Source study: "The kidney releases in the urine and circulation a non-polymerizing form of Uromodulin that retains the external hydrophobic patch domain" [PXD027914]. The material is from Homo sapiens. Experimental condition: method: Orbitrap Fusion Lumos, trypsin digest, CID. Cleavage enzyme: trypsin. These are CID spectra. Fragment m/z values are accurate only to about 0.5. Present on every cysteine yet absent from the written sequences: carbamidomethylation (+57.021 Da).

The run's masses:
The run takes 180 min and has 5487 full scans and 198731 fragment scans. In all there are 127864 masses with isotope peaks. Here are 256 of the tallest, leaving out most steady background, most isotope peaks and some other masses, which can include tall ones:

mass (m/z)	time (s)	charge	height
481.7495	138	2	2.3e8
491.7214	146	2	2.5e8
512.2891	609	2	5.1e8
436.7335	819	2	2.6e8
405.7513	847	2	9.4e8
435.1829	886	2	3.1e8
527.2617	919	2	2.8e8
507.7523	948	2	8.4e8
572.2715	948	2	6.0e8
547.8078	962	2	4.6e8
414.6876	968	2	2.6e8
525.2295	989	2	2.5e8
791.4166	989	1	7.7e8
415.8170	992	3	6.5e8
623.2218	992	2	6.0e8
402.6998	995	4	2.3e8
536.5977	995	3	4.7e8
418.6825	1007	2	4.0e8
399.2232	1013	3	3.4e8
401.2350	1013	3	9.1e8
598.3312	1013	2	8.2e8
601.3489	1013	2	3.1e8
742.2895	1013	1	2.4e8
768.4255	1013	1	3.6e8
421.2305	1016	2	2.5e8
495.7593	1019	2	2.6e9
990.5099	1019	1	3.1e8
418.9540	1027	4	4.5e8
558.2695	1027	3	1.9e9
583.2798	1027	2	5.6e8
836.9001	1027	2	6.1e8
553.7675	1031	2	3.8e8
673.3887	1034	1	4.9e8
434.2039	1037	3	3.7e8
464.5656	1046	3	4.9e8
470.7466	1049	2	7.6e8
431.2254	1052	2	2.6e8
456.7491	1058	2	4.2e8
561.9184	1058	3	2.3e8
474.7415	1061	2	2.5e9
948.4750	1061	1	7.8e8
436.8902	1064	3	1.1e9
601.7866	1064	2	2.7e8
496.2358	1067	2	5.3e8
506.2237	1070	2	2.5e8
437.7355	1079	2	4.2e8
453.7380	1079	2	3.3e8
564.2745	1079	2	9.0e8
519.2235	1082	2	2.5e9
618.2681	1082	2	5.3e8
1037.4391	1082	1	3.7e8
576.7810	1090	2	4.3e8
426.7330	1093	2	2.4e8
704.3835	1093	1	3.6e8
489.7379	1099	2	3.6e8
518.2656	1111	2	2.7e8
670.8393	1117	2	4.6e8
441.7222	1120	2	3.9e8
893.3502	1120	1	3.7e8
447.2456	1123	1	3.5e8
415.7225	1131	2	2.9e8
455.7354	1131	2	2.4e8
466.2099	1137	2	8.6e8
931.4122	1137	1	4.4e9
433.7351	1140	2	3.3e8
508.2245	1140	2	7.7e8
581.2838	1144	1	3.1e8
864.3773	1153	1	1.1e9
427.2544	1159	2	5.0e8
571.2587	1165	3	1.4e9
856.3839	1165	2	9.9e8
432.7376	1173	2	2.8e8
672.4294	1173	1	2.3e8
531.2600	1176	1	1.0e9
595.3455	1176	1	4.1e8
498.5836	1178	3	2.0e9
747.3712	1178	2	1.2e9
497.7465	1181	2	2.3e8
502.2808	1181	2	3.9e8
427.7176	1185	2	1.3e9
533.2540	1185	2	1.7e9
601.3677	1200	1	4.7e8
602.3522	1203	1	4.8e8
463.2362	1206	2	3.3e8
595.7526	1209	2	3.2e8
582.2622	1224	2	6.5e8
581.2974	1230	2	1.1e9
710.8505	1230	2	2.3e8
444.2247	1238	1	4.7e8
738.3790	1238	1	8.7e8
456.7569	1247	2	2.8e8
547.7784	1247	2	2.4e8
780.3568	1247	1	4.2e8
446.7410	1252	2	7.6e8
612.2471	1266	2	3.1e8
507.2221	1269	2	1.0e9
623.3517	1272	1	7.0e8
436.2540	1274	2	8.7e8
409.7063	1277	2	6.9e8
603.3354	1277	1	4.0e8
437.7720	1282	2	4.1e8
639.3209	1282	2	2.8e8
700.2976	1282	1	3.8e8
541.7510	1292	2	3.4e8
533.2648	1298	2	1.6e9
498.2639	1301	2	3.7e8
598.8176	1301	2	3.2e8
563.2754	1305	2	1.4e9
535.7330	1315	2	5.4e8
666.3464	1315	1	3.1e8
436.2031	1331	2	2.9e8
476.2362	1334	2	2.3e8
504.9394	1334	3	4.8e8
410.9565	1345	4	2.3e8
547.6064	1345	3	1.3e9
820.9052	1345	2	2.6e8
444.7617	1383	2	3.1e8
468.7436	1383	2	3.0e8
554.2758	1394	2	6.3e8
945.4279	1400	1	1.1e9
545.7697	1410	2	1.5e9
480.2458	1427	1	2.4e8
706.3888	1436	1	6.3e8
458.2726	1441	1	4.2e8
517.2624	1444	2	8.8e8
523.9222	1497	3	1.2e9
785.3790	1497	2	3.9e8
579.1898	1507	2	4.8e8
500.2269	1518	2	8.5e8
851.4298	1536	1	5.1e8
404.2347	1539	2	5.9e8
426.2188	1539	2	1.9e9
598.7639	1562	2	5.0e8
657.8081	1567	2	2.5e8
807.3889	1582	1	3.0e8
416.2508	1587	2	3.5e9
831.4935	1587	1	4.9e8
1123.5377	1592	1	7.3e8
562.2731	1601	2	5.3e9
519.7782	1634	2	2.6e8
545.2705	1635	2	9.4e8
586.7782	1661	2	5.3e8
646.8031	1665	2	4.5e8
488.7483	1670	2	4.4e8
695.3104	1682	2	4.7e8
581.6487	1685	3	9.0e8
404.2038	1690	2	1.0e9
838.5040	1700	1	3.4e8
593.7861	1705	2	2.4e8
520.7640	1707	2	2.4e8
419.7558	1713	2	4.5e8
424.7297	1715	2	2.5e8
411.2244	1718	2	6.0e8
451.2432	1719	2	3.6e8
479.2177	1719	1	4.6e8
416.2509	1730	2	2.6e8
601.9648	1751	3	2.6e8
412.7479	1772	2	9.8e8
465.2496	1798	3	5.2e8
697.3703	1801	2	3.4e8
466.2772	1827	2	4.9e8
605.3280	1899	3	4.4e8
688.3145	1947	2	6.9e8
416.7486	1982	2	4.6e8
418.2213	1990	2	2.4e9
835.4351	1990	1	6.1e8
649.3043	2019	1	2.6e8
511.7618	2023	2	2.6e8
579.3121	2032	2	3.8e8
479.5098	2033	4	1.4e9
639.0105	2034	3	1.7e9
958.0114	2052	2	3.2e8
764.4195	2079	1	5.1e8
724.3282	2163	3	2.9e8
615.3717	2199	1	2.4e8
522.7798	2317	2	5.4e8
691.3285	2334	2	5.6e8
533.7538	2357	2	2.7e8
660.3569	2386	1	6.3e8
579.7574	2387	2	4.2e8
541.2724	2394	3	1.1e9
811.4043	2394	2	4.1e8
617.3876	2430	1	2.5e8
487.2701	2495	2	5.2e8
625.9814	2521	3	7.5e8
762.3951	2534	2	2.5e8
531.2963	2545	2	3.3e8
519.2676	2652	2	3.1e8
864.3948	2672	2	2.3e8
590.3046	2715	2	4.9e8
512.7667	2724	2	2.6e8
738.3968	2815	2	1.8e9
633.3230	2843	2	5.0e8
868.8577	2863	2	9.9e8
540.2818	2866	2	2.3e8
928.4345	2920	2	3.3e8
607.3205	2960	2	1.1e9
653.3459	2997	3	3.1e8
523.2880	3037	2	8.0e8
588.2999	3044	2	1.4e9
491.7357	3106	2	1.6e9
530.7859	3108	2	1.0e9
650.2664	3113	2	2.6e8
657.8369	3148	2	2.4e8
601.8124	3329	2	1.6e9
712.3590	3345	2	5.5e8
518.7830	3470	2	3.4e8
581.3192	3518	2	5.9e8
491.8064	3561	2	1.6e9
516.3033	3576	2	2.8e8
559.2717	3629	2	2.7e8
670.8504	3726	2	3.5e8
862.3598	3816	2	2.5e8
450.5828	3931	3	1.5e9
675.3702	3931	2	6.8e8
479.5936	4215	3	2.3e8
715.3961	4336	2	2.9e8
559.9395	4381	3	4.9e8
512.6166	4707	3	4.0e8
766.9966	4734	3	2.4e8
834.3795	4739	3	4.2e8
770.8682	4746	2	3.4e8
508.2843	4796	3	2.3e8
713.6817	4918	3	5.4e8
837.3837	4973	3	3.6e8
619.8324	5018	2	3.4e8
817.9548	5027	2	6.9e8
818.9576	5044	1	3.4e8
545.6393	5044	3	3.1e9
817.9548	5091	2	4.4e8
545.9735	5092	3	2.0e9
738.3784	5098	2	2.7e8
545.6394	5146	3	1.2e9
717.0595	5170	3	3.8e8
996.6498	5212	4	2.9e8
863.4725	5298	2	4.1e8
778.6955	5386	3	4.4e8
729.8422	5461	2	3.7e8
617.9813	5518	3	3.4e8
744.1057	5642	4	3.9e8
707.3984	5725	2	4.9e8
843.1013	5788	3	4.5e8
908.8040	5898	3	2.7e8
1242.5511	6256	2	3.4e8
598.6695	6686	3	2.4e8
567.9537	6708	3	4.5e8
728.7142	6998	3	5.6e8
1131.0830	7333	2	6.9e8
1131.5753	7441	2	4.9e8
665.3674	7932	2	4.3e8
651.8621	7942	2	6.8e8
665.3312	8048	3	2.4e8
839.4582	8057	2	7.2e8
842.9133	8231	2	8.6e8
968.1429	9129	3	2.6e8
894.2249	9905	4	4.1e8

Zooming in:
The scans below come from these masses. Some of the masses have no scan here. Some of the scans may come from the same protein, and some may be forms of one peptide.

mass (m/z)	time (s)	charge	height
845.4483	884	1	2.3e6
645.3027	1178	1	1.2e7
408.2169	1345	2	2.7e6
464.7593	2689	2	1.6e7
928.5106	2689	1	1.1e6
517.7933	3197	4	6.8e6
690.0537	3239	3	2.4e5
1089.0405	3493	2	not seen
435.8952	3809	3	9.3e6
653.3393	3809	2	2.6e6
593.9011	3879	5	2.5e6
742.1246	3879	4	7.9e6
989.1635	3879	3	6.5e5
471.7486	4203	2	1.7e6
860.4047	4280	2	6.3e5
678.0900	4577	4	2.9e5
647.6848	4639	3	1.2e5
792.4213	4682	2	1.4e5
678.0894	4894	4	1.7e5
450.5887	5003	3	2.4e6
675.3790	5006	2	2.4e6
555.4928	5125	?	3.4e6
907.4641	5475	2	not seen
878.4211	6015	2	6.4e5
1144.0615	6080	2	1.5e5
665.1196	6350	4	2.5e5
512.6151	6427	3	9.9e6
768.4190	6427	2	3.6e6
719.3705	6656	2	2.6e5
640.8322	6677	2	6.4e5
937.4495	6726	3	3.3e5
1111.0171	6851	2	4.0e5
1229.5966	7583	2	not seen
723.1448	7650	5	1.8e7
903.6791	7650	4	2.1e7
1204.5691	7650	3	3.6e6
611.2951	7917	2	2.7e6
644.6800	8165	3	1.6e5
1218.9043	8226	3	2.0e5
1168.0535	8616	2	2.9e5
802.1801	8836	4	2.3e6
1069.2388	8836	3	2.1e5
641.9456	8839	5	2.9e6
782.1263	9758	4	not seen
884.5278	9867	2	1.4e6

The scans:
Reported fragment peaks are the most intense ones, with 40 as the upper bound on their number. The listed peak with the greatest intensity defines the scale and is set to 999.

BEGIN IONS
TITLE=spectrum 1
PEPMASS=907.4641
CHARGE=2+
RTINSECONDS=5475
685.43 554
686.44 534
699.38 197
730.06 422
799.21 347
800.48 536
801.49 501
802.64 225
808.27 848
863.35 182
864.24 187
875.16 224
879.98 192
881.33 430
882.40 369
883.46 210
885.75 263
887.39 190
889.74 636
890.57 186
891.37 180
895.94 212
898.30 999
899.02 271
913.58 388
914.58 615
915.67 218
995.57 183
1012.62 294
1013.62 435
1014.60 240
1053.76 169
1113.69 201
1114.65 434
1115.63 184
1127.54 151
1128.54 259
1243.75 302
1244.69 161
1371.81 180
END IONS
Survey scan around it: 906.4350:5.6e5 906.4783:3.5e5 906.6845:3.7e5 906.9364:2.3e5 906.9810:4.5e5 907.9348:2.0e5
Marked peaks: y(7) (801.49), y(8) +L (914.58), y(9) +V (1013.62), y(10) +T (1114.65), y(11) +E (1243.75), y(12) +Q (1371.81), b(6) (699.38), b(7) +T (800.48), b(9) +VL (1012.62), b(10) +D (1127.54), b(9)-NH3 or y(9)-H2O (995.57), precursor-H2O 2+ (898.30), y(7) isotope (802.64), y(8) isotope (915.67), y(9) isotope (1014.60), y(10) isotope (1115.63), y(11) isotope (1244.69)
Top hit: SPEQQETVLDGN(+0.98)LIIR as its M+1 isotope
Est. probability: 0.65
Could also be: SPEQ(+0.98)QETVLDGN(+0.98)LIIR (0.10)
Either deamidation, or the instrument picked a heavier isotope.
From: Inter-alpha-trypsin inhibitor heavy chain H4 (ITIH4, Q14624), if the peptide is right

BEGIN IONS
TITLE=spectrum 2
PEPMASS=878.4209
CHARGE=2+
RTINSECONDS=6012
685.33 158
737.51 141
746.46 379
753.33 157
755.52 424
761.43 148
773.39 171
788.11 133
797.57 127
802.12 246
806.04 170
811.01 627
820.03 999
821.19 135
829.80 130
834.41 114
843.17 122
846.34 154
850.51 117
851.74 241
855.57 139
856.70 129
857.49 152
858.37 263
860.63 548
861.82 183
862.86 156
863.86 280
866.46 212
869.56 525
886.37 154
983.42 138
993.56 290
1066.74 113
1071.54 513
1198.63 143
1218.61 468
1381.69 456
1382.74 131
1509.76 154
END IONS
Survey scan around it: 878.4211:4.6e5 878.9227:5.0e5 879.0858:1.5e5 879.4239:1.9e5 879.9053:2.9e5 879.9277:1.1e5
Marked peaks: y(5) (685.33), y(8) +LGQ (983.42), y(11) +GGT (1198.63), y(14) 2+ +SHV (761.43), b(8) (773.39), b(9) +L (886.37), b(11) +GQ (1071.54), b(12) +F (1218.61), b(13) +Y (1381.69), b(14) +Q (1509.76), b(14) 2+ (755.52), b(15) 2+ +E (820.03), precursor-H2O 2+ (869.56), b(13) isotope (1382.74)
Top hit: FSSHVGGTLGQFYQEV
Est. probability: 0.99
Could also be: none in contention
From: Inter-alpha-trypsin inhibitor heavy chain H4 (ITIH4, Q14624)

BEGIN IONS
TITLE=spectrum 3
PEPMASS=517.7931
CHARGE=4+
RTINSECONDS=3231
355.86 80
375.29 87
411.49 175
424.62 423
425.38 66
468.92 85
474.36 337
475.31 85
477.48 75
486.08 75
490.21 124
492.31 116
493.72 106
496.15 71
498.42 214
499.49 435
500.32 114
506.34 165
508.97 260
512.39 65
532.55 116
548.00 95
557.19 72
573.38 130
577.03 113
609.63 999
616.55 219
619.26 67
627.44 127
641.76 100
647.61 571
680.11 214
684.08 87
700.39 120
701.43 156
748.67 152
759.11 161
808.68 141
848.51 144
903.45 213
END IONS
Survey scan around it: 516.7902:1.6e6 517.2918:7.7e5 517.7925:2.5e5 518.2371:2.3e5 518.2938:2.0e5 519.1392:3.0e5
Marked peaks: y(3) +VTR (375.29), y(4) +V (474.36), y(5) +V (573.38), y(6) 2+ +H (355.86), y(8) 2+ +PE (468.92), y(9) 2+ +S (512.39), y(10) 2+ +A (548.00), y(11) 2+ +H (616.55), y(13) 2+ +WV (759.11), y(14) 2+ +V (808.68), y(16) 3+ +PL (609.63), y(17) 3+ +N (647.61), b(12) 2+ (680.11), b(13) 2+ +H (748.67), b(13) 3+ (499.49), b(14) 3+ +V (532.55), y(4) isotope (475.31)
Top hit: KNPLVWVHASPEHVVVTR
Est. probability: 0.99
Could also be: none in contention
From: Inter-alpha-trypsin inhibitor heavy chain H4 (ITIH4, Q14624)

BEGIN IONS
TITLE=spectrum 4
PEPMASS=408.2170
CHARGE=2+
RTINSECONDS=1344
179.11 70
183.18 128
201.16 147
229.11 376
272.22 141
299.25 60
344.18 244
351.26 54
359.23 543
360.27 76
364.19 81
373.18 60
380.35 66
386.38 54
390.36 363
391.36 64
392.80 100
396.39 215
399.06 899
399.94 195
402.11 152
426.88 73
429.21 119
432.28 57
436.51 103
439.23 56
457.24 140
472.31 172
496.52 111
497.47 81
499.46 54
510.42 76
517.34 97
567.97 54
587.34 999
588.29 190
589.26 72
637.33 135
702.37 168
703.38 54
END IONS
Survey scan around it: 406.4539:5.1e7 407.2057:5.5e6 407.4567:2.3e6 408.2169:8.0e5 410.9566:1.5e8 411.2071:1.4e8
Marked peaks: y(2) +PR (272.22), y(3) +S (359.23), y(4) +L (472.31), y(5) +D (587.34), y(6) +D (702.37), b(2) +LD (229.11), b(3) +D (344.18), b(4) +L (457.24), b(4)-H2O (439.23), a(2) (201.16), a(4) (429.21), precursor-H2O 2+ (399.06), y(3) isotope (360.27), y(5) isotope (588.29), y(6) isotope (703.38)
Top hit: LDDLSPR
Est. probability: 0.99
Could also be: none in contention
From: Inter-alpha-trypsin inhibitor heavy chain H4 (ITIH4, Q14624)

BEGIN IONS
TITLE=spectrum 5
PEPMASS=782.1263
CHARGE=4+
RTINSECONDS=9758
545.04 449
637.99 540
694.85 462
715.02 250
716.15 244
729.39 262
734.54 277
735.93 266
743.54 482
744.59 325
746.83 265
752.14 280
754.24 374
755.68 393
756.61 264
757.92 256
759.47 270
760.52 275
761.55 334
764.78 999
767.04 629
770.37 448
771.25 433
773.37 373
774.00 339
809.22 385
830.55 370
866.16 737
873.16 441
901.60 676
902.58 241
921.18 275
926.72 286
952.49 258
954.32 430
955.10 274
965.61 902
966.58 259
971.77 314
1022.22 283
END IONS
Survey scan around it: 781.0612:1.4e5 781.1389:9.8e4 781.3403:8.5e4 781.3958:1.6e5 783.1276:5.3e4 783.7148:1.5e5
Marked peaks: none
Top hit: none found

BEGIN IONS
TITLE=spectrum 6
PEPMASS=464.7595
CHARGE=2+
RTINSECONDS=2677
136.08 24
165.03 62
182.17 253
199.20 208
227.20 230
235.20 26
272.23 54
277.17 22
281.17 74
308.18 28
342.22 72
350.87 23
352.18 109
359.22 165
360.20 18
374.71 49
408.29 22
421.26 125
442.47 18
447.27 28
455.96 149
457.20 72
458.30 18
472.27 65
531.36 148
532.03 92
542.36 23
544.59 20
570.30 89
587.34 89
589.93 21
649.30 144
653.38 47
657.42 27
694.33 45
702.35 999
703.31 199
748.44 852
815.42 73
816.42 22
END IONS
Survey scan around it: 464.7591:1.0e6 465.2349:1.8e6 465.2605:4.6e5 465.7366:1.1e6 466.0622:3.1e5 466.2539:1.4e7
Compared with scan 4, this peptide measures about 113.09 Da heavier. The peaks in common include scan 4's y(2), y(3), y(4), y(5) and y(6). Moved by the same mass: scan 4's b(3) to 457.20 (b(4) here), b(4) to 570.30 (b(5) here).
Marked peaks: y(2) +PR (272.23), y(3) +S (359.22), y(4) +L (472.27), y(5) +D (587.34), y(6) +D (702.35), y(7) +L (815.42), y(7) 2+ (408.29), b(2) +IL (227.20), b(4) +DD (457.20), b(5) +L (570.30), b(6) +S (657.42), a(2) (199.20), a(5) (542.36), precursor-H2O 2+ (455.96), y(3) isotope (360.20), b(4) isotope (458.30), y(6) isotope (703.31), y(7) isotope (816.42)
Top hit: ILDDLSPR
Est. probability: 0.99
Could also be: none in contention
From: Inter-alpha-trypsin inhibitor heavy chain H4 (ITIH4, Q14624)

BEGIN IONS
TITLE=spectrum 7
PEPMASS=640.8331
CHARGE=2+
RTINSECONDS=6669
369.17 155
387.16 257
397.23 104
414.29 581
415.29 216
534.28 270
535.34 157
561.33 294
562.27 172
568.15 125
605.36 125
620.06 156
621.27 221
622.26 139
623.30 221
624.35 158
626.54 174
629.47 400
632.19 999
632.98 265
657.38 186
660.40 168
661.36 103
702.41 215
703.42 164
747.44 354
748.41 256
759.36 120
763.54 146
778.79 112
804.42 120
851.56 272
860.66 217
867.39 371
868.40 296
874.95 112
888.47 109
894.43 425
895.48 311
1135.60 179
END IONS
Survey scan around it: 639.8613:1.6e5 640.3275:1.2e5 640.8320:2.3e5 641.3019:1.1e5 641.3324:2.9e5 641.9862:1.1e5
Marked peaks: y(4) (414.29), y(5) +M(+15.99) (561.33), y(6) +V (660.40), y(7) +S (747.44), y(8) +F (894.43), b(3) +(+43.01)-ETL (387.16), b(4) +F (534.28), b(5) +S (621.27), b(7) +VM(+15.99) (867.39), y(4)-NH3 (397.23), b(3)-H2O (369.17), b(6)-H2O (702.41), precursor-H2O 2+ (632.19), y(4) isotope (415.29), y(8) isotope (895.48)
Top hit: (+43.01)-ETLFSVM(+15.99)PGLK
Est. probability: 0.85
Could also be: none in contention
From: Inter-alpha-trypsin inhibitor heavy chain H4 (ITIH4, Q14624)

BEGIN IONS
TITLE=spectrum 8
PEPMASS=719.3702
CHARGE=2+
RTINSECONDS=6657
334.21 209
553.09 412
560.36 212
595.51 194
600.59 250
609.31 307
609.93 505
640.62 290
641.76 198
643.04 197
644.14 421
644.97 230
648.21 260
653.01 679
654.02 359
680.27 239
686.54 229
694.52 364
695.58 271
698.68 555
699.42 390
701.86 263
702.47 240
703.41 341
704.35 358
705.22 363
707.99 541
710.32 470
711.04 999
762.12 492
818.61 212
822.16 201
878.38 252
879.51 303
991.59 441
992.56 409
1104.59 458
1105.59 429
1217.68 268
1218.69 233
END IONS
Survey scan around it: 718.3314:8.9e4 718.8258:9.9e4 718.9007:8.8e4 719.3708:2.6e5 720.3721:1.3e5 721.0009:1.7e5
Marked peaks: y(3) +LSD (334.21), y(5) +LL (560.36), b(8) (878.38), b(9) +L (991.59), b(10) +L (1104.59), b(10) 2+ (553.09), b(11) +L (1217.68), b(11) 2+ (609.31), b(12) 2+ +S (653.01), a(6) (680.27), precursor-H2O 2+ (710.32), b(11) isotope (1218.69)
Top hit: MTMDKTGLLLLSD
Est. probability: 0.99
Could also be: none in contention
From: Inter-alpha-trypsin inhibitor heavy chain H4 (ITIH4, Q14624)

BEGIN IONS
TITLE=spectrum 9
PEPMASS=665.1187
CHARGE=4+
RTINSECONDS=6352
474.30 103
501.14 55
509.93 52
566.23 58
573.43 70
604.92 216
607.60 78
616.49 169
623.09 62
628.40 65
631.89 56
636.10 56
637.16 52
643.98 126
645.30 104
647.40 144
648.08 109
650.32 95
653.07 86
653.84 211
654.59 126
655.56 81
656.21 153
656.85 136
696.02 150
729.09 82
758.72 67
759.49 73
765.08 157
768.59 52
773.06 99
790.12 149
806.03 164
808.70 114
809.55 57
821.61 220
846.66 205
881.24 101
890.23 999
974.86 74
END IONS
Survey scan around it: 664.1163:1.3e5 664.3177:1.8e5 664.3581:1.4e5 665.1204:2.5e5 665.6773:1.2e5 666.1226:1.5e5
Marked peaks: y(4) (474.30), y(5) +V (573.43), y(11) 2+ (616.49), y(14) 2+ +VWV (808.70), y(20) 3+ (773.06), y(21) 3+ +V (806.03), b(17) 2+ (974.86), b(17) 3+ (650.32), b(18) 3+ +H (696.02)
Top hit: IEVTFKNPLVWVHASPEHVVVTR
Est. probability: 0.45
Could also be: none in contention
From: Inter-alpha-trypsin inhibitor heavy chain H4 (ITIH4, Q14624), if the peptide is right

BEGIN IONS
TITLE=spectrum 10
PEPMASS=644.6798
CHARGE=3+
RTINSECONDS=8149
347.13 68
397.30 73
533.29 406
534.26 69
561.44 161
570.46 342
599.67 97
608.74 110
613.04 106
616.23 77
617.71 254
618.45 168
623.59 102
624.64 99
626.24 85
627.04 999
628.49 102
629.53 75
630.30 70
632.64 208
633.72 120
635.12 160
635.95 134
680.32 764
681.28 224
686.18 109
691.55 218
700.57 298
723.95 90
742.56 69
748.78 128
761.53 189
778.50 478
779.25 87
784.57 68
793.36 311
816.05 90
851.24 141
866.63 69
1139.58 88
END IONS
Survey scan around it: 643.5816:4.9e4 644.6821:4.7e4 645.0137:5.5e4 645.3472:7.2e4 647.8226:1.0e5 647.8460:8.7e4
Marked peaks: y(3) +DGR (347.13), y(4) +W (533.29), y(5) +F (680.32), y(6) +L (793.36), y(6) 2+ (397.30), y(15) 2+ (866.63), b(11) (1139.58), b(11) 2+ (570.46), b(12) 2+ +L (627.04), b(13) 2+ +F (700.57), b(15) 2+ +WD (851.24), b(11)-H2O 2+ (561.44), b(13)-H2O 2+ (691.55), b(14)-H2O 2+ (784.57), y(4) isotope (534.26), y(5) isotope (681.28)
Top hit: LSDPDKVTIGLLFWDGR
Est. probability: 0.90
Could also be: none in contention
From: Inter-alpha-trypsin inhibitor heavy chain H4 (ITIH4, Q14624)

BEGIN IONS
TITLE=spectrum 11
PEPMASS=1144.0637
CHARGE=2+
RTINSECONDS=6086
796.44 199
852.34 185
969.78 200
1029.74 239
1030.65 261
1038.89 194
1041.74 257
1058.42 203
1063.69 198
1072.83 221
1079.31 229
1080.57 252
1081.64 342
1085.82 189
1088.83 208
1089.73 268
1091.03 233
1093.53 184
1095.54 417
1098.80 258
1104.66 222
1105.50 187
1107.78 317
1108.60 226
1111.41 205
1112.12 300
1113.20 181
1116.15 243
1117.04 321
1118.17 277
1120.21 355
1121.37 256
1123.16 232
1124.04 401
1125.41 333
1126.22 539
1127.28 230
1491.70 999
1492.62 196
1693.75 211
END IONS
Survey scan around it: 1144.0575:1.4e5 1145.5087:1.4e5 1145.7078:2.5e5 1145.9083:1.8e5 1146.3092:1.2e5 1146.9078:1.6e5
Marked peaks: y(7) (852.34), y(9) +VE (1080.57), y(13) (1491.70), y(15) +SD (1693.75), b(8) (796.44), y(13) isotope (1492.62)
Top hit: GPVNLLSDPEQGVEVTGQYER
Est. probability: 0.35
Could also be: none in contention
From: Inter-alpha-trypsin inhibitor heavy chain H4 (ITIH4, Q14624), if the peptide is right

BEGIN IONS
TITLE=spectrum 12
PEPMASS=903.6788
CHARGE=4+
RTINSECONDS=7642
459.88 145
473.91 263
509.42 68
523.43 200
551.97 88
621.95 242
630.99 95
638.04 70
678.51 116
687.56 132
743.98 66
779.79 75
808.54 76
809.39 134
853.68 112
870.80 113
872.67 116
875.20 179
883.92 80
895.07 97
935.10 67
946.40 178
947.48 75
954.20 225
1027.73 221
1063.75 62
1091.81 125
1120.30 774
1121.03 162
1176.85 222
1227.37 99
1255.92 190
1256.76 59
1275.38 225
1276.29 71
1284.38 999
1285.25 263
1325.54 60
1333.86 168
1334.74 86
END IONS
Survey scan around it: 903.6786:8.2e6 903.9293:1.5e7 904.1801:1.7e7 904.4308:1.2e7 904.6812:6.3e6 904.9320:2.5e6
Marked peaks: y(12) 2+ (638.04), y(14) 2+ +VL (743.98), y(15) 2+ +E (808.54), y(16) 2+ +Q (872.67), y(17) 2+ +Y (954.20), y(18) 2+ +F (1027.73), y(19) 2+ +Q (1091.81), y(20) 2+ +G (1120.30), y(21) 2+ +L (1176.85), y(22) 2+ +T (1227.37), y(23) 2+ +G (1255.92), y(24) 2+ +G (1284.38), y(25) 2+ +V (1333.86), b(7) (809.39), b(8) +H (946.40), b(8) 2+ (473.91), b(9) 2+ +V (523.43), b(10) 2+ +G (551.97), b(12) 2+ +GT (630.99), b(13) 2+ +L (687.56), b(15) 2+ +GQ (779.79), b(16) 2+ +F (853.68), b(19) 2+ +YQE (1063.75), b(8) isotope (947.48)
Top hit: DTDRFSSHVGGTLGQFYQEVLWGSPAASDDGRR
Est. probability: 0.90
Could also be: none in contention
From: Inter-alpha-trypsin inhibitor heavy chain H4 (ITIH4, Q14624)

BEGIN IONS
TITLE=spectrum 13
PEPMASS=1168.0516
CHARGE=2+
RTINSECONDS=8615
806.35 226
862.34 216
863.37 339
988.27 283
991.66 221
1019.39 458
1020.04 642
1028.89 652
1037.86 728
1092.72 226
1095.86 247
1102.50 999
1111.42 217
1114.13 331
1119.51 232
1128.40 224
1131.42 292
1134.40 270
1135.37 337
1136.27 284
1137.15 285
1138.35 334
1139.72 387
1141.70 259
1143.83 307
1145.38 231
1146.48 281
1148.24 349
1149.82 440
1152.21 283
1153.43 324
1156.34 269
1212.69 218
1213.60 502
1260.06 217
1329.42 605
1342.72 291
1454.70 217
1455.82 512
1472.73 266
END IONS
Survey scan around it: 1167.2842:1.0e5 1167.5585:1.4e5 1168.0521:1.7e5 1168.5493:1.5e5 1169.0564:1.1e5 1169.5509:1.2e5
Marked peaks: y(13) (1472.73), b(6) (806.35), b(7) +G (863.37), b(11) (1213.60), b(12) +E (1342.72), b(13) +I (1455.82), b(19) 2+ (1102.50), y(7)-H2O (862.34), y(13)-H2O (1454.70)
Top hit: RLDYQ(+0.98)EGPPGVEISCWSVEL
Est. probability: 0.40
Could also be: none in contention
From: Inter-alpha-trypsin inhibitor heavy chain H4 (ITIH4, Q14624), if the peptide is right

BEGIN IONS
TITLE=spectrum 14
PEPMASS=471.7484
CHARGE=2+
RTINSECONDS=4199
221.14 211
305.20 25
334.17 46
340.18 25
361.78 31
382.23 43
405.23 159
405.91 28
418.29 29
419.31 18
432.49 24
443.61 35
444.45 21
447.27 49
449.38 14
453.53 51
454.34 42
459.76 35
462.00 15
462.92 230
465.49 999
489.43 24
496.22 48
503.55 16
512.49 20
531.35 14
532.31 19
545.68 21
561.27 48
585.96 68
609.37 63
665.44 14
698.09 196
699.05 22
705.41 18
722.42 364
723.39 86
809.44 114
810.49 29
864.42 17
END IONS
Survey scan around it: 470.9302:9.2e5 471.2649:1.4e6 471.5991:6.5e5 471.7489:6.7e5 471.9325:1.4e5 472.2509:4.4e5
Marked peaks: y(2) +SD (221.14), y(3) +L (334.17), y(4) +L (447.27), y(5) +N (561.27), b(4) (382.23), b(5) +N (496.22), b(6) +L (609.37), b(7) +L (722.42), b(8) +S (809.44), b(7)-NH3 (705.41), precursor-H2O 2+ (462.92), b(7) isotope (723.39), b(8) isotope (810.49)
Top hit: QGPVNLLSD
Est. probability: 0.99
Could also be: none in contention
From: Inter-alpha-trypsin inhibitor heavy chain H4 (ITIH4, Q14624)

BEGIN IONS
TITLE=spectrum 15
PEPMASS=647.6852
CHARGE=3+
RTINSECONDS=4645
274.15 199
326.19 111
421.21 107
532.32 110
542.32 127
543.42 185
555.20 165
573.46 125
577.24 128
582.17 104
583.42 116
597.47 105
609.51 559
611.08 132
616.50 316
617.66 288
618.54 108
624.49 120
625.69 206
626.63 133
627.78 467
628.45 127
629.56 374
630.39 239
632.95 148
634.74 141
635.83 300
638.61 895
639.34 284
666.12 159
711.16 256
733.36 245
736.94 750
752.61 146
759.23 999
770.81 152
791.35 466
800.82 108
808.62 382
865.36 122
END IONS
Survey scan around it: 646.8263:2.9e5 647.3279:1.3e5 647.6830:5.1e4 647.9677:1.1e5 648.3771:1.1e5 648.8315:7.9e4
Marked peaks: y(5) (573.46), y(12) 2+ (666.12), y(13) 2+ +W (759.23), y(14) 2+ +V (808.62), y(15) 2+ +L (865.36), y(15) 3+ (577.24), y(16) 3+ +P (609.51), b(3) +N(+0.98)PL (326.19), y(11) 2+ or b(11) 2+ (616.50)
Top hit: N(+0.98)PLVWVHASPEHVVVTR
Est. probability: 0.40
Could also be: none in contention
From: Inter-alpha-trypsin inhibitor heavy chain H4 (ITIH4, Q14624), if the peptide is right

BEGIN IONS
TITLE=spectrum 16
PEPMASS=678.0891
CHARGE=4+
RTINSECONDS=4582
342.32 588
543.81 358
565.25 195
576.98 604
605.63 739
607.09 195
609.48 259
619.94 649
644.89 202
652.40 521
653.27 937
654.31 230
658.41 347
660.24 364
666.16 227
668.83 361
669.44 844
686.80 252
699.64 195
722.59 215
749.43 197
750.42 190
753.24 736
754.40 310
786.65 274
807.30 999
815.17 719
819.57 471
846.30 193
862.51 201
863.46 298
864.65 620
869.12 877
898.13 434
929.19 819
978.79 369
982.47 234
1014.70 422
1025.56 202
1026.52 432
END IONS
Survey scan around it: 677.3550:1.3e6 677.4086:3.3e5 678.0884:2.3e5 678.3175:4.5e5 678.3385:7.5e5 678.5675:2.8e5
Marked peaks: y(5) (652.40), y(6) +T (753.24), b(12) 2+ (658.41), b(14) 2+ +EQ (786.65), b(18) 2+ (978.79), b(18) 3+ (653.27), b(19) 3+ +T (686.80), y(6) isotope (754.40)
Top hit: HRQGPVN(+0.98)LLSDPEQGVEVTGQYER
Est. probability: 0.15
Could also be: HRQGPVNLLSDPEQGVEVTGQ(+0.98)YER (0.15); HRQ(+0.98)GPVNLLSDPEQGVEVTGQYER (0.05)
Same sequence; the site is what is uncertain.
From: Inter-alpha-trypsin inhibitor heavy chain H4 (ITIH4, Q14624), if the peptide is right

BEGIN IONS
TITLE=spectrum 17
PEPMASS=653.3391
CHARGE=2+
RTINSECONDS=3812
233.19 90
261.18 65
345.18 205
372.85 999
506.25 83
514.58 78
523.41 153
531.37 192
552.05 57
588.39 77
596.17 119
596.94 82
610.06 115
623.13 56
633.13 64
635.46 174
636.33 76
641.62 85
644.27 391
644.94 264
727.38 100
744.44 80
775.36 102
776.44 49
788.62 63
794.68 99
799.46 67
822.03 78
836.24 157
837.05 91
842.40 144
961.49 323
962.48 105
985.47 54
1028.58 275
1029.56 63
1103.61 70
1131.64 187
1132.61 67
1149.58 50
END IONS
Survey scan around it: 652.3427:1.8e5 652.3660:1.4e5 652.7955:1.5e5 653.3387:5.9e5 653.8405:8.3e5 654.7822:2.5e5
Marked peaks: y(3) +GLR (345.18), y(5) +GE (531.37), y(7) +GR (744.44), y(7) 2+ (372.85), y(9) 2+ +WD (523.41), b(2) +LF (261.18), b(6) (775.36), b(8) +GE (961.49), b(10) +GL (1131.64), y(7)-NH3 (727.38), y(8)-NH3 (842.40), y(9)-NH3 (1028.58), a(2) (233.19), a(10) (1103.61), precursor-H2O 2+ (644.27), b(6) isotope (776.44), b(8) isotope (962.48), y(9)-NH3 isotope (1029.56), b(10) isotope (1132.61)
Top hit: LFWDGRGEGLR
Est. probability: 0.99
Could also be: none in contention
From: Inter-alpha-trypsin inhibitor heavy chain H4 (ITIH4, Q14624)

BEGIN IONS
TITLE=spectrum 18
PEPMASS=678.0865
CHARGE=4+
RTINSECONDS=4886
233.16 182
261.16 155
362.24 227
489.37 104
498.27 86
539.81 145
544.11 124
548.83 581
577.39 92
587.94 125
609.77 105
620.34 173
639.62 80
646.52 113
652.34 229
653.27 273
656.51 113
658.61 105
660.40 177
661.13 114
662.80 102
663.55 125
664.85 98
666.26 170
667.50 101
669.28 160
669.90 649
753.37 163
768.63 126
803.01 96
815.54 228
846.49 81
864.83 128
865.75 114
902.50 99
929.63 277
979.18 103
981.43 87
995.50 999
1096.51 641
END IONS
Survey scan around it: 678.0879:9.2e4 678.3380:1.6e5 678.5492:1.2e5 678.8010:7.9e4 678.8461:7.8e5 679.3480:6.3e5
Marked peaks: y(5) (652.34), y(6) +T (753.37), y(8) +EV (981.43), b(11) 2+ (609.77), b(12) 2+ +P (658.61), b(15) 2+ +EQG (815.54), b(15) 3+ (544.11), b(16) 2+ +V (864.83), b(17) 2+ +E (929.63), b(18) 2+ +V (979.18), b(18) 3+ (653.27), b(22) 3+ (803.01)
Top hit: HRQGPVN(+0.98)LLSDPEQGVEVTGQYER
Est. probability: 0.50
Could also be: HRQ(+0.98)GPVNLLSDPEQGVEVTGQYER (0.15); HRQGPVNLLSDPEQ(+0.98)GVEVTGQYER (0.10)
Same sequence; the site is what is uncertain.
From: Inter-alpha-trypsin inhibitor heavy chain H4 (ITIH4, Q14624), if the peptide is right

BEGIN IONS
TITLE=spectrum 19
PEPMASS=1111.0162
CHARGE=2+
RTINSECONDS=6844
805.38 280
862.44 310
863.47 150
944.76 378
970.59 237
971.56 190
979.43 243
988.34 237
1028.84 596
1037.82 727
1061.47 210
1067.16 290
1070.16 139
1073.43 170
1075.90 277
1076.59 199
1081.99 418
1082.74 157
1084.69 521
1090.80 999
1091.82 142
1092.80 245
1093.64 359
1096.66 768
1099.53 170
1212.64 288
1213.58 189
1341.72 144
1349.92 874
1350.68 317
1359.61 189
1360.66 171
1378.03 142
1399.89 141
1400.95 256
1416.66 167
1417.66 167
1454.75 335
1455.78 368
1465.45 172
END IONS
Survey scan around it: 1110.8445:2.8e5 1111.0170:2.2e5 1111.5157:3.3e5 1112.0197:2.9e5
Marked peaks: y(12) (1359.61), y(13) +G (1416.66), b(6) (805.38), b(7) +G (862.44), b(11) (1212.64), b(12) +E (1341.72), b(13) +I (1454.75), b(16) 2+ +SCW (944.76), b(7) isotope (863.47), b(11) isotope (1213.58), y(12) isotope (1360.66), y(13) isotope (1417.66), b(13) isotope (1455.78)
Top hit: RLDYQEGPPGVEISCWSVE
Est. probability: 0.85
Could also be: none in contention
From: Inter-alpha-trypsin inhibitor heavy chain H4 (ITIH4, Q14624)

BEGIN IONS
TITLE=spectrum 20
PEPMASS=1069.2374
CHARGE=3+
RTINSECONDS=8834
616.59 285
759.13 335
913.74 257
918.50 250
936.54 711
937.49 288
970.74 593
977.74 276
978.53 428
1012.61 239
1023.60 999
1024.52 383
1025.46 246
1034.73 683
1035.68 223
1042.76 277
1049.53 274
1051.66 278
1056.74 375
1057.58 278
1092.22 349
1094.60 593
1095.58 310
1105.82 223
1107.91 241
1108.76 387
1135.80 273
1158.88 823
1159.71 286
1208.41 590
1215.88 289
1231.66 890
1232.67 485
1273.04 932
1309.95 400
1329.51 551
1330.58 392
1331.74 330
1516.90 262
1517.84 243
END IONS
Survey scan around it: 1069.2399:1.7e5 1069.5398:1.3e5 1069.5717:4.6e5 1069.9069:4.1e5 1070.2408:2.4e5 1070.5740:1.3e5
Marked peaks: y(8) (936.54), y(9) +S (1023.60), y(10) +A (1094.60), y(11) +H (1231.66), y(11) 2+ (616.59), y(13) +WV (1516.90), y(13) 2+ (759.13), y(16) 2+ +PLV (913.74), y(17) 2+ +N (970.74), y(18) 2+ +K (1034.73), y(19) 2+ +F (1107.91), y(20) 2+ +T (1158.88), y(21) 2+ +V (1208.41), y(22) 2+ +E (1273.04), y(23) 2+ +I (1329.51), b(18) 2+ (1056.74), b(19) 2+ +A (1092.22), b(20) 2+ +S (1135.80), y(8)-H2O (918.50), y(25) 3+ or b(26) 3+ (977.74), y(8) isotope (937.49), y(9) isotope (1024.52), y(10) isotope (1095.58), y(11) isotope (1232.67), y(13) isotope (1517.84)
Top hit: AGFSWIEVTFKNPLVWVHASPEHVVVTR
Est. probability: 0.99
Could also be: none in contention
From: Inter-alpha-trypsin inhibitor heavy chain H4 (ITIH4, Q14624)

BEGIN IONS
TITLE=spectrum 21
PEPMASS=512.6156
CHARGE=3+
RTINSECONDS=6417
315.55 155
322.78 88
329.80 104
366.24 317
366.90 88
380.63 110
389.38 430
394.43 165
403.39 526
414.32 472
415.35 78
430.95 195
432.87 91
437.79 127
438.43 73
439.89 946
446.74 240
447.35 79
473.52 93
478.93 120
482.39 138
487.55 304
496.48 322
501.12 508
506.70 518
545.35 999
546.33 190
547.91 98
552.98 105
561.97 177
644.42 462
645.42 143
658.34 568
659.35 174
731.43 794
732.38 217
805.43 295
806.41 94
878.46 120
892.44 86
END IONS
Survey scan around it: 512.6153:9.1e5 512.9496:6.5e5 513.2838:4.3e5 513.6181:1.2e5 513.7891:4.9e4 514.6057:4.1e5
Marked peaks: y(4) (414.32), y(6) +VM (644.42), y(6) 2+ (322.78), y(7) +S (731.43), y(7) 2+ (366.24), y(8) +F (878.46), y(8) 2+ (439.89), b(5) (658.34), b(5) 2+ (329.80), b(6) +F (805.43), b(6) 2+ (403.39), b(7) +S (892.44), b(7) 2+ (446.74), b(9) 2+ +VM (561.97), y(8)-H2O 2+ (430.95), b(6)-H2O 2+ (394.43), b(7)-H2O 2+ (437.79), b(9)-H2O 2+ (552.98), y(9) 2+ or b(8) 2+ (496.48), y(5) or b(4) (545.35), precursor-H2O 3+ (506.70), y(4) isotope (415.35), y(6) isotope (645.42), b(5) isotope (659.35), y(7) isotope (732.38), b(6) isotope (806.41)
Top hit: WKETLFSVMPGLK
Est. probability: 0.99
Could also be: none in contention
From: Inter-alpha-trypsin inhibitor heavy chain H4 (ITIH4, Q14624)

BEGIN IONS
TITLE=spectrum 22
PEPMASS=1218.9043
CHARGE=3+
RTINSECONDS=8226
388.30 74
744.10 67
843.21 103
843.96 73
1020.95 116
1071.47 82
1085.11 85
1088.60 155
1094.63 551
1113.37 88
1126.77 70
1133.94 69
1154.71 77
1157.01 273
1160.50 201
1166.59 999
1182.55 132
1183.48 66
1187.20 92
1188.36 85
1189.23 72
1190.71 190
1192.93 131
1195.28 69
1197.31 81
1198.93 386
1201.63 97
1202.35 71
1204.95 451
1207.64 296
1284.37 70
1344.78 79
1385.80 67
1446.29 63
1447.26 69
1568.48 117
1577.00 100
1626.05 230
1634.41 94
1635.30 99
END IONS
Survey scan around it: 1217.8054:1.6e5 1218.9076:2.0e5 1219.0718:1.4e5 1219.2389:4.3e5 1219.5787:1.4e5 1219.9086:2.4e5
Marked peaks: none
Top hit: unidentified

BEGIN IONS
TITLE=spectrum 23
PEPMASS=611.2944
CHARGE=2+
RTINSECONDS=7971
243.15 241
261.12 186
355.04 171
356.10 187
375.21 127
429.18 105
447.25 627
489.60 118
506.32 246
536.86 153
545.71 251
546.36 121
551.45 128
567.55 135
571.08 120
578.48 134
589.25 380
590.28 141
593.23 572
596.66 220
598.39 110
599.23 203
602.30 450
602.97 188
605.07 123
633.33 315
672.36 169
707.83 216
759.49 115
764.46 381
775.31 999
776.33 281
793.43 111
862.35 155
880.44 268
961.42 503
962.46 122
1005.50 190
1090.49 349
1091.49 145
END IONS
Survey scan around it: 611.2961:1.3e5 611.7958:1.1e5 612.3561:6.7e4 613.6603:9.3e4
Marked peaks: y(2) +EL (261.12), y(4) +SV (447.25), y(5) +W (633.33), y(6) +C (793.43), y(7) +S (880.44), b(4) (429.18), b(5) +C (589.25), b(6) +W (775.31), b(7) +S (862.35), b(8) +V (961.42), b(9) +E (1090.49), y(2)-H2O (243.15), precursor-H2O 2+ (602.30), b(5) isotope (590.28), b(6) isotope (776.33), b(8) isotope (962.46), b(9) isotope (1091.49)
Top hit: VEISCWSVEL
Est. probability: 0.99
Could also be: none in contention
From: Inter-alpha-trypsin inhibitor heavy chain H4 (ITIH4, Q14624)

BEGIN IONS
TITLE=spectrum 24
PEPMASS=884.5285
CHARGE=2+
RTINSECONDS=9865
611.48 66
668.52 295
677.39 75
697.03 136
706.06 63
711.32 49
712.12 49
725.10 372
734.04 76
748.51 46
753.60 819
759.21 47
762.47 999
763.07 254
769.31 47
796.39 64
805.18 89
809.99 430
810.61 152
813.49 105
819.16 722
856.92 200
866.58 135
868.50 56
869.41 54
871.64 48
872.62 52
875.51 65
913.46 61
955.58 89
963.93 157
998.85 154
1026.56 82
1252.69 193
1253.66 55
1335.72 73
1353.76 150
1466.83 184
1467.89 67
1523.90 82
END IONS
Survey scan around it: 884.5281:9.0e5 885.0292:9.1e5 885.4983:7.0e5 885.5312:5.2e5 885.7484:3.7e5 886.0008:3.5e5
Marked peaks: y(9) (955.58), b(6) (611.48), b(8) +SD (813.49), b(12) (1252.69), b(13) +T (1353.76), b(13) 2+ (677.39), b(14) +I (1466.83), b(14) 2+ (734.04), b(15) +G (1523.90), b(15) 2+ (762.47), b(16) 2+ +L (819.16), b(13)-H2O (1335.72), b(13)-H2O 2+ (668.52), b(14)-H2O 2+ (725.10), b(15)-H2O 2+ (753.60), b(16)-H2O 2+ (809.99), precursor-H2O 2+ (875.51), b(14) isotope (1467.89)
Top hit: TGLLLLSDPDKVTIGLL
Est. probability: 0.99
Could also be: none in contention
From: Inter-alpha-trypsin inhibitor heavy chain H4 (ITIH4, Q14624)

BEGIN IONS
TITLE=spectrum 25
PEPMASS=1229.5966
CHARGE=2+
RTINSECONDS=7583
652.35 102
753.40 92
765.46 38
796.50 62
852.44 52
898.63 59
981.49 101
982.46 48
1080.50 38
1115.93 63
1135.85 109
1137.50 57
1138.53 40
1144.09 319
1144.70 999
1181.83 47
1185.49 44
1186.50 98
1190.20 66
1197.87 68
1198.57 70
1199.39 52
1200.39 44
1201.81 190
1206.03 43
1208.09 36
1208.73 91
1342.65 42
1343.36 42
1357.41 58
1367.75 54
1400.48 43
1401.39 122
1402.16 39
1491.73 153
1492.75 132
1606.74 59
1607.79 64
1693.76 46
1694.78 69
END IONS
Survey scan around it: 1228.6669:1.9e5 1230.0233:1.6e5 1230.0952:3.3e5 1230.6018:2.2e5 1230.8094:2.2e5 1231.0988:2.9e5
Marked peaks: y(6) (753.40), y(8) +EV (981.49), y(9) +V (1080.50), y(10) +G (1137.50), y(13) +PEQ (1491.73), y(15) +SD (1693.76), y(21) 2+ (1144.09), b(7) (765.46), y(5) or b(6) (652.35), y(8) isotope (982.46), y(10) isotope (1138.53), y(13) isotope (1492.75)
Top hit: (+43.01)-QGPVNLLSDPEQGVEVTGQYER
Est. probability: 0.90
Could also be: none in contention
From: Inter-alpha-trypsin inhibitor heavy chain H4 (ITIH4, Q14624)

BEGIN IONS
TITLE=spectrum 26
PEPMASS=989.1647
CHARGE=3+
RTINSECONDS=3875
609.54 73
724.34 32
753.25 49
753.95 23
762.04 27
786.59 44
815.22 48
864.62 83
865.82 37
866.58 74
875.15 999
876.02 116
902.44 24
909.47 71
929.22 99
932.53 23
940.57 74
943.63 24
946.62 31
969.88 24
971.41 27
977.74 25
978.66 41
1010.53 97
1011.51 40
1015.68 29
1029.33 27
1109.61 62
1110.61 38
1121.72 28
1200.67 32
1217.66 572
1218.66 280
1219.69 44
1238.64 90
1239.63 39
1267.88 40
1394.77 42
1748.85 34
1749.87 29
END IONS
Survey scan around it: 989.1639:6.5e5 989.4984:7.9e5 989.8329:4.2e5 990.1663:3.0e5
Marked peaks: y(5) (724.34), y(7) +GQ (909.47), y(8) +T (1010.53), y(9) +V (1109.61), y(10) +E (1238.64), y(12) +GV (1394.77), y(13) 2+ +Q (762.04), y(15) +PE (1748.85), y(15) 2+ (875.15), y(16) 2+ +D (932.53), b(8) (902.44), b(9) +L (1015.68), b(11) +SD (1217.66), b(11) 2+ (609.54), b(14) 2+ +PEQ (786.59), b(15) 2+ +G (815.22), b(16) 2+ +V (864.62), b(17) 2+ +E (929.22), b(18) 2+ +V (978.66), b(19) 2+ +T (1029.33), b(21) 2+ +GQ (1121.72), b(23) 2+ +YE (1267.88), b(11)-NH3 (1200.67), y(8) isotope (1011.51), y(9) isotope (1110.61), b(11) isotope (1218.66), y(10) isotope (1239.63), y(15) isotope (1749.87)
Top hit: HRQGPVNLLSDPEQGVEVTGQYEREK
Est. probability: 0.99
Could also be: none in contention
From: Inter-alpha-trypsin inhibitor heavy chain H4 (ITIH4, Q14624)

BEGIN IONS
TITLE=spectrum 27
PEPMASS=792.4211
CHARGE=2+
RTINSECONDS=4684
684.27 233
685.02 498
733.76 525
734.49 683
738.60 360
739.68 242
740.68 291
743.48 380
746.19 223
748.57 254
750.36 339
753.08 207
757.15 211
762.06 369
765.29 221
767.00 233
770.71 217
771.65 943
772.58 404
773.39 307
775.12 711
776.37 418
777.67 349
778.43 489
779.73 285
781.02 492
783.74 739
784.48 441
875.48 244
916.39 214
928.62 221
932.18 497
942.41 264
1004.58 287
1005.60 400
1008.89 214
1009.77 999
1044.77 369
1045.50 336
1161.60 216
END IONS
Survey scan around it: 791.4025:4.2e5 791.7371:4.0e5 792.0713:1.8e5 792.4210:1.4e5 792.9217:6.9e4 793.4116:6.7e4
Marked peaks: y(7) (738.60), y(8) +H (875.48), b(9) (1004.58), precursor-H2O 2+ (783.74)
Top hit: NPLVWVHASPEHVV
Est. probability: 0.55
Could also be: none in contention
From: Inter-alpha-trypsin inhibitor heavy chain H4 (ITIH4, Q14624), if the peptide is right

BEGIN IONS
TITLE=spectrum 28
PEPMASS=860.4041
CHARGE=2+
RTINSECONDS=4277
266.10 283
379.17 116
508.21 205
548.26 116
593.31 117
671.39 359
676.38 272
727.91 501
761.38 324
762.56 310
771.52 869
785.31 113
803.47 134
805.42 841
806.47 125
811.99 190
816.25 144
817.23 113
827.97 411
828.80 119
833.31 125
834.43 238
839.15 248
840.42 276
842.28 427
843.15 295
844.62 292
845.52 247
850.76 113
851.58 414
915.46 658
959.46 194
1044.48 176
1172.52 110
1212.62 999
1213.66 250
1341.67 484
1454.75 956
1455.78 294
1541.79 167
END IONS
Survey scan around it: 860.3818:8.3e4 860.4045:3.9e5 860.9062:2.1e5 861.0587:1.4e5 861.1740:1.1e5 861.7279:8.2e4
Compared with scan 19, this peptide measures about 501.22 Da lighter. The peaks in common include that scan's b(6), b(11), b(12) and b(13). Moved by the same mass: scan 19's y(13) to 915.46 (y(9) here).
Marked peaks: y(2) +SC (266.10), y(3) +I (379.17), y(4) +E (508.21), y(7) +PGV (761.38), y(9) +GP (915.46), y(10) +E (1044.48), y(11) +Q (1172.52), b(4) (548.26), b(5) +Q (676.38), b(6) +E (805.42), b(8) +GP (959.46), b(11) +PGV (1212.62), b(12) +E (1341.67), b(12) 2+ (671.39), b(13) +I (1454.75), b(13) 2+ (727.91), b(14) +S (1541.79), b(14) 2+ (771.52), y(8)-H2O (840.42), a(7) (834.43), precursor-H2O 2+ (851.58), b(6) isotope (806.47), b(11) isotope (1213.66), b(13) isotope (1455.78)
Top hit: RLDYQEGPPGVEISC
Est. probability: 0.99
Could also be: none in contention
From: Inter-alpha-trypsin inhibitor heavy chain H4 (ITIH4, Q14624)

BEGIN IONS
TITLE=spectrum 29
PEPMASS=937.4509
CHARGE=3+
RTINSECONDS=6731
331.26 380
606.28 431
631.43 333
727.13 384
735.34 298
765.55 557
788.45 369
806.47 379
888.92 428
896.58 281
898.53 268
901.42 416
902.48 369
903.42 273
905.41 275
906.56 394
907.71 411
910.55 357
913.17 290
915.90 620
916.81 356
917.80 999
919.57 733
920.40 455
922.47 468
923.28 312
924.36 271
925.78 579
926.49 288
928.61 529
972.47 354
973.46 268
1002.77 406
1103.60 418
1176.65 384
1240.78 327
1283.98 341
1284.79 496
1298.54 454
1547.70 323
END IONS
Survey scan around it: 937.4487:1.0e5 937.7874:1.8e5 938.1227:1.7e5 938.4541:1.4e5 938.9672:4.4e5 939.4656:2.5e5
Marked peaks: y(3) +SPK (331.26), y(5) +FQ (606.28), y(6) +E (735.34), y(7) +A (806.47), b(14) (1547.70), b(21) 2+ (1176.65), b(22) 2+ +Q (1240.78), b(23) 2+ +S (1283.98), b(8)-H2O (898.53), b(14)-H2O 2+ (765.55)
Top hit: LPTQN(+0.98)ITFQTESSVAEQEAEFQSPK
Est. probability: 0.50
Could also be: LPTQ(+0.98)NITFQTESSVAEQEAEFQSPK (0.20); LPTQNITFQ(+0.98)TESSVAEQEAEFQSPK (0.10)
Same sequence; the site is what is uncertain.
From: Inter-alpha-trypsin inhibitor heavy chain H4 (ITIH4, Q14624), if the peptide is right

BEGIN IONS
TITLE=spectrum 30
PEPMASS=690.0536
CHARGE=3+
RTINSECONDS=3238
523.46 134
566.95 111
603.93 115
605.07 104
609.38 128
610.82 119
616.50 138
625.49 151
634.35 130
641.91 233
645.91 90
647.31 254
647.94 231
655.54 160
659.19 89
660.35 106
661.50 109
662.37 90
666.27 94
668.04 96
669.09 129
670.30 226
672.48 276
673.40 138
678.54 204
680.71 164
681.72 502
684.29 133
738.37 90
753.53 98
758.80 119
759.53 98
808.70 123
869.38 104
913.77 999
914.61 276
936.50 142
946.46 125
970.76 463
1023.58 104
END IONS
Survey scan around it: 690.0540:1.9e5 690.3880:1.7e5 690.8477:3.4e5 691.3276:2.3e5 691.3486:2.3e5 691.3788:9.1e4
Against scan 20, the neutral mass is about 1137.55 Da lighter. Shared peaks include that scan's y(8), y(9), y(11) 2+, y(16) 2+ and y(17) 2+. Shifted by that mass, divided by the ion's charge: scan 20's b(19) 2+ to 523.46 (b(9) 2+ here), b(20) 2+ to 566.95 (b(10) 2+ here).
Marked peaks: y(8) (936.50), y(9) +S (1023.58), y(11) 2+ +HA (616.50), y(14) 2+ +VWV (808.70), y(16) 2+ +PL (913.77), y(17) 2+ +N (970.76), b(6) (738.37), b(9) 2+ +VHA (523.46), b(10) 2+ +S (566.95), precursor-H2O 3+ (684.29)
Top hit: KNPLVWVHASPEHVVVTR
Est. probability: 0.90
Could also be: none in contention
From: Inter-alpha-trypsin inhibitor heavy chain H4 (ITIH4, Q14624)

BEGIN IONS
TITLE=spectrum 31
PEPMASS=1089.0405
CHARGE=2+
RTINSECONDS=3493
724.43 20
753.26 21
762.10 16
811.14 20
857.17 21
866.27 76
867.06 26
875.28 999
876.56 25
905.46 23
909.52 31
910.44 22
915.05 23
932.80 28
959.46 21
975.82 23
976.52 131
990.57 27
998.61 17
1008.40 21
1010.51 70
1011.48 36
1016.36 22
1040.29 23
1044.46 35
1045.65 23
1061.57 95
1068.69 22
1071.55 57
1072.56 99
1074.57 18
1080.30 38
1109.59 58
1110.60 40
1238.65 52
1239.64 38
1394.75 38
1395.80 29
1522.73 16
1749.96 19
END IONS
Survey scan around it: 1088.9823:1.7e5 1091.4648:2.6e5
Compared with scan 26, the neutral mass is about 788.41 Da lighter. Shared peaks include scan 26's y(5), y(7), y(8), y(9), y(10), y(12) and y(15) 2+.
Marked peaks: y(5) (724.43), y(7) +GQ (909.52), y(8) +T (1010.51), y(9) +V (1109.59), y(10) +E (1238.65), y(12) +GV (1394.75), y(15) 2+ +PEQ (875.28), b(10) (1068.69), precursor-H2O 2+ (1080.30), y(7) isotope (910.44), y(8) isotope (1011.48), y(9) isotope (1110.60), y(10) isotope (1239.64), y(12) isotope (1395.80)
Top hit: LLSDPEQGVEVTGQYEREK
Est. probability: 0.99
Could also be: none in contention
From: Inter-alpha-trypsin inhibitor heavy chain H4 (ITIH4, Q14624)

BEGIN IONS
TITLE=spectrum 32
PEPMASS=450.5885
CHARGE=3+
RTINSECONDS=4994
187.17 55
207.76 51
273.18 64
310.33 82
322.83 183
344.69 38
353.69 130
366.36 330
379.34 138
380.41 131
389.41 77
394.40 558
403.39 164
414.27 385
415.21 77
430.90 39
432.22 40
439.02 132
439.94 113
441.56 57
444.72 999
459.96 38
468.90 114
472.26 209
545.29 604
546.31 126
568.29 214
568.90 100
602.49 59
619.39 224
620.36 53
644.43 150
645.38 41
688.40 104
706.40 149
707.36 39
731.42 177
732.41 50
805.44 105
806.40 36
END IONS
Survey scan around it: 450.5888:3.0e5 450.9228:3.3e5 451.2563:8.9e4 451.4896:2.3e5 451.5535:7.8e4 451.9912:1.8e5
Relative to scan 21, the neutral mass is about 186.08 Da lighter. Recurring here: scan 21's y(4), y(6), y(6) 2+, y(7) and y(7) 2+. Shifted by that mass, divided by the ion's charge: that scan's b(5) to 472.26 (b(4) here), b(6) to 619.39 (b(5) here), b(6) 2+ to 310.33 (b(5) 2+ here), b(7) to 706.40 (b(6) here), b(7) 2+ to 353.69 (b(6) 2+ here).
Marked peaks: y(4) (414.27), y(4) 2+ (207.76), y(5) +M (545.29), y(5) 2+ (273.18), y(6) +V (644.43), y(6) 2+ (322.83), y(7) +S (731.42), y(7) 2+ (366.36), b(4) (472.26), b(5) +F (619.39), b(5) 2+ (310.33), b(6) +S (706.40), b(6) 2+ (353.69), b(7) +V (805.44), b(7) 2+ (403.39), b(8) 2+ +M (468.90), y(8)-H2O 2+ (430.90), b(6)-H2O (688.40), b(6)-H2O 2+ (344.69), b(7)-H2O 2+ (394.40), precursor-H2O 3+ (444.72), y(4) isotope (415.21), y(5) isotope (546.31), b(5) isotope (620.36), y(6) isotope (645.38), b(6) isotope (707.36), y(7) isotope (732.41), b(7) isotope (806.40)
Top hit: KETLFSVMPGLK
Est. probability: 0.99
Could also be: none in contention
From: Inter-alpha-trypsin inhibitor heavy chain H4 (ITIH4, Q14624)

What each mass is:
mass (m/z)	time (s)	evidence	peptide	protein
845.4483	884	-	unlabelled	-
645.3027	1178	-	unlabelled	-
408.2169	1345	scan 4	LDDLSPR	ITIH4
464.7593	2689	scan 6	ILDDLSPR	ITIH4
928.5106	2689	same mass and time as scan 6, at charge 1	ILDDLSPR	ITIH4
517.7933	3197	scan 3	KNPLVWVHASPEHVVVTR	ITIH4
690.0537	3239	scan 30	KNPLVWVHASPEHVVVTR	ITIH4
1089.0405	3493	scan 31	LLSDPEQGVEVTGQYEREK	ITIH4
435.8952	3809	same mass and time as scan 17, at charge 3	LFWDGRGEGLR	ITIH4
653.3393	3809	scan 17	LFWDGRGEGLR	ITIH4
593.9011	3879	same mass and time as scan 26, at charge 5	HRQGPVNLLSDPEQGVEVTGQYEREK	ITIH4
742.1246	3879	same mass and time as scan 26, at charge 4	HRQGPVNLLSDPEQGVEVTGQYEREK	ITIH4
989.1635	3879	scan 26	HRQGPVNLLSDPEQGVEVTGQYEREK	ITIH4
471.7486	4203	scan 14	QGPVNLLSD	ITIH4
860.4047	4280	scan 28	RLDYQEGPPGVEISC	ITIH4
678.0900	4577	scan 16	HRQGPVN(+0.98)LLSDPEQGVEVTGQYER (only a guess)	ITIH4, if the peptide is right
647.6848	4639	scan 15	N(+0.98)PLVWVHASPEHVVVTR (only a guess)	ITIH4, if the peptide is right
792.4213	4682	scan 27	NPLVWVHASPEHVV (uncertain)	ITIH4, if the peptide is right
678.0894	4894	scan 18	HRQGPVN(+0.98)LLSDPEQGVEVTGQYER (uncertain)	ITIH4, if the peptide is right
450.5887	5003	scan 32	KETLFSVMPGLK	ITIH4
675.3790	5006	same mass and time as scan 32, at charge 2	KETLFSVMPGLK	ITIH4
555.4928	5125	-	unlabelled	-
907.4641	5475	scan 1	SPEQQETVLDGN(+0.98)LIIR as its M+1 isotope (uncertain)	ITIH4, if the peptide is right
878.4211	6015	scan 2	FSSHVGGTLGQFYQEV	ITIH4
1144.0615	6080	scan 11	GPVNLLSDPEQGVEVTGQYER (only a guess)	ITIH4, if the peptide is right
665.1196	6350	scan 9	IEVTFKNPLVWVHASPEHVVVTR (only a guess)	ITIH4, if the peptide is right
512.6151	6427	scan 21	WKETLFSVMPGLK	ITIH4
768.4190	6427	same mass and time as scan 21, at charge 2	WKETLFSVMPGLK	ITIH4
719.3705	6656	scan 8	MTMDKTGLLLLSD	ITIH4
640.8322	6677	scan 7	(+43.01)-ETLFSVM(+15.99)PGLK	ITIH4
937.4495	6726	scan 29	LPTQN(+0.98)ITFQTESSVAEQEAEFQSPK (uncertain)	ITIH4, if the peptide is right
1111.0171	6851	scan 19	RLDYQEGPPGVEISCWSVE	ITIH4
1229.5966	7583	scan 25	(+43.01)-QGPVNLLSDPEQGVEVTGQYER	ITIH4
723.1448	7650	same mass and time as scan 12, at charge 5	DTDRFSSHVGGTLGQFYQEVLWGSPAASDDGRR	ITIH4
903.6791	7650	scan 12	DTDRFSSHVGGTLGQFYQEVLWGSPAASDDGRR	ITIH4
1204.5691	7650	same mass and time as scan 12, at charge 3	DTDRFSSHVGGTLGQFYQEVLWGSPAASDDGRR	ITIH4
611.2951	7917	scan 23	VEISCWSVEL	ITIH4
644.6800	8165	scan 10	LSDPDKVTIGLLFWDGR	ITIH4
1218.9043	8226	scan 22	unlabelled	-
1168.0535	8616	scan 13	RLDYQ(+0.98)EGPPGVEISCWSVEL (only a guess)	ITIH4, if the peptide is right
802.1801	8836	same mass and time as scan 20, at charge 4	AGFSWIEVTFKNPLVWVHASPEHVVVTR	ITIH4
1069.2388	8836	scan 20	AGFSWIEVTFKNPLVWVHASPEHVVVTR	ITIH4
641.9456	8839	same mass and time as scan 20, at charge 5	AGFSWIEVTFKNPLVWVHASPEHVVVTR	ITIH4
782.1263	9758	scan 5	unlabelled	-
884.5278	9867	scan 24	TGLLLLSDPDKVTIGLL	ITIH4

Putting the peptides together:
- Scans 2, 3, 4, 6, 7, 8, 10, 12, 14, 17, 19, 20, 21, 23, 24, 25, 26, 28, 30, 31 and 32: 20 peptides of Inter-alpha-trypsin inhibitor heavy chain H4 (ITIH4, Q14624). These scans cover residues 300-307, 752-805, 814-858, 863-895 and 911-930 of its 930 residues. Scans 1, 9, 11, 13, 15, 16, 18, 27 and 29 may belong here too.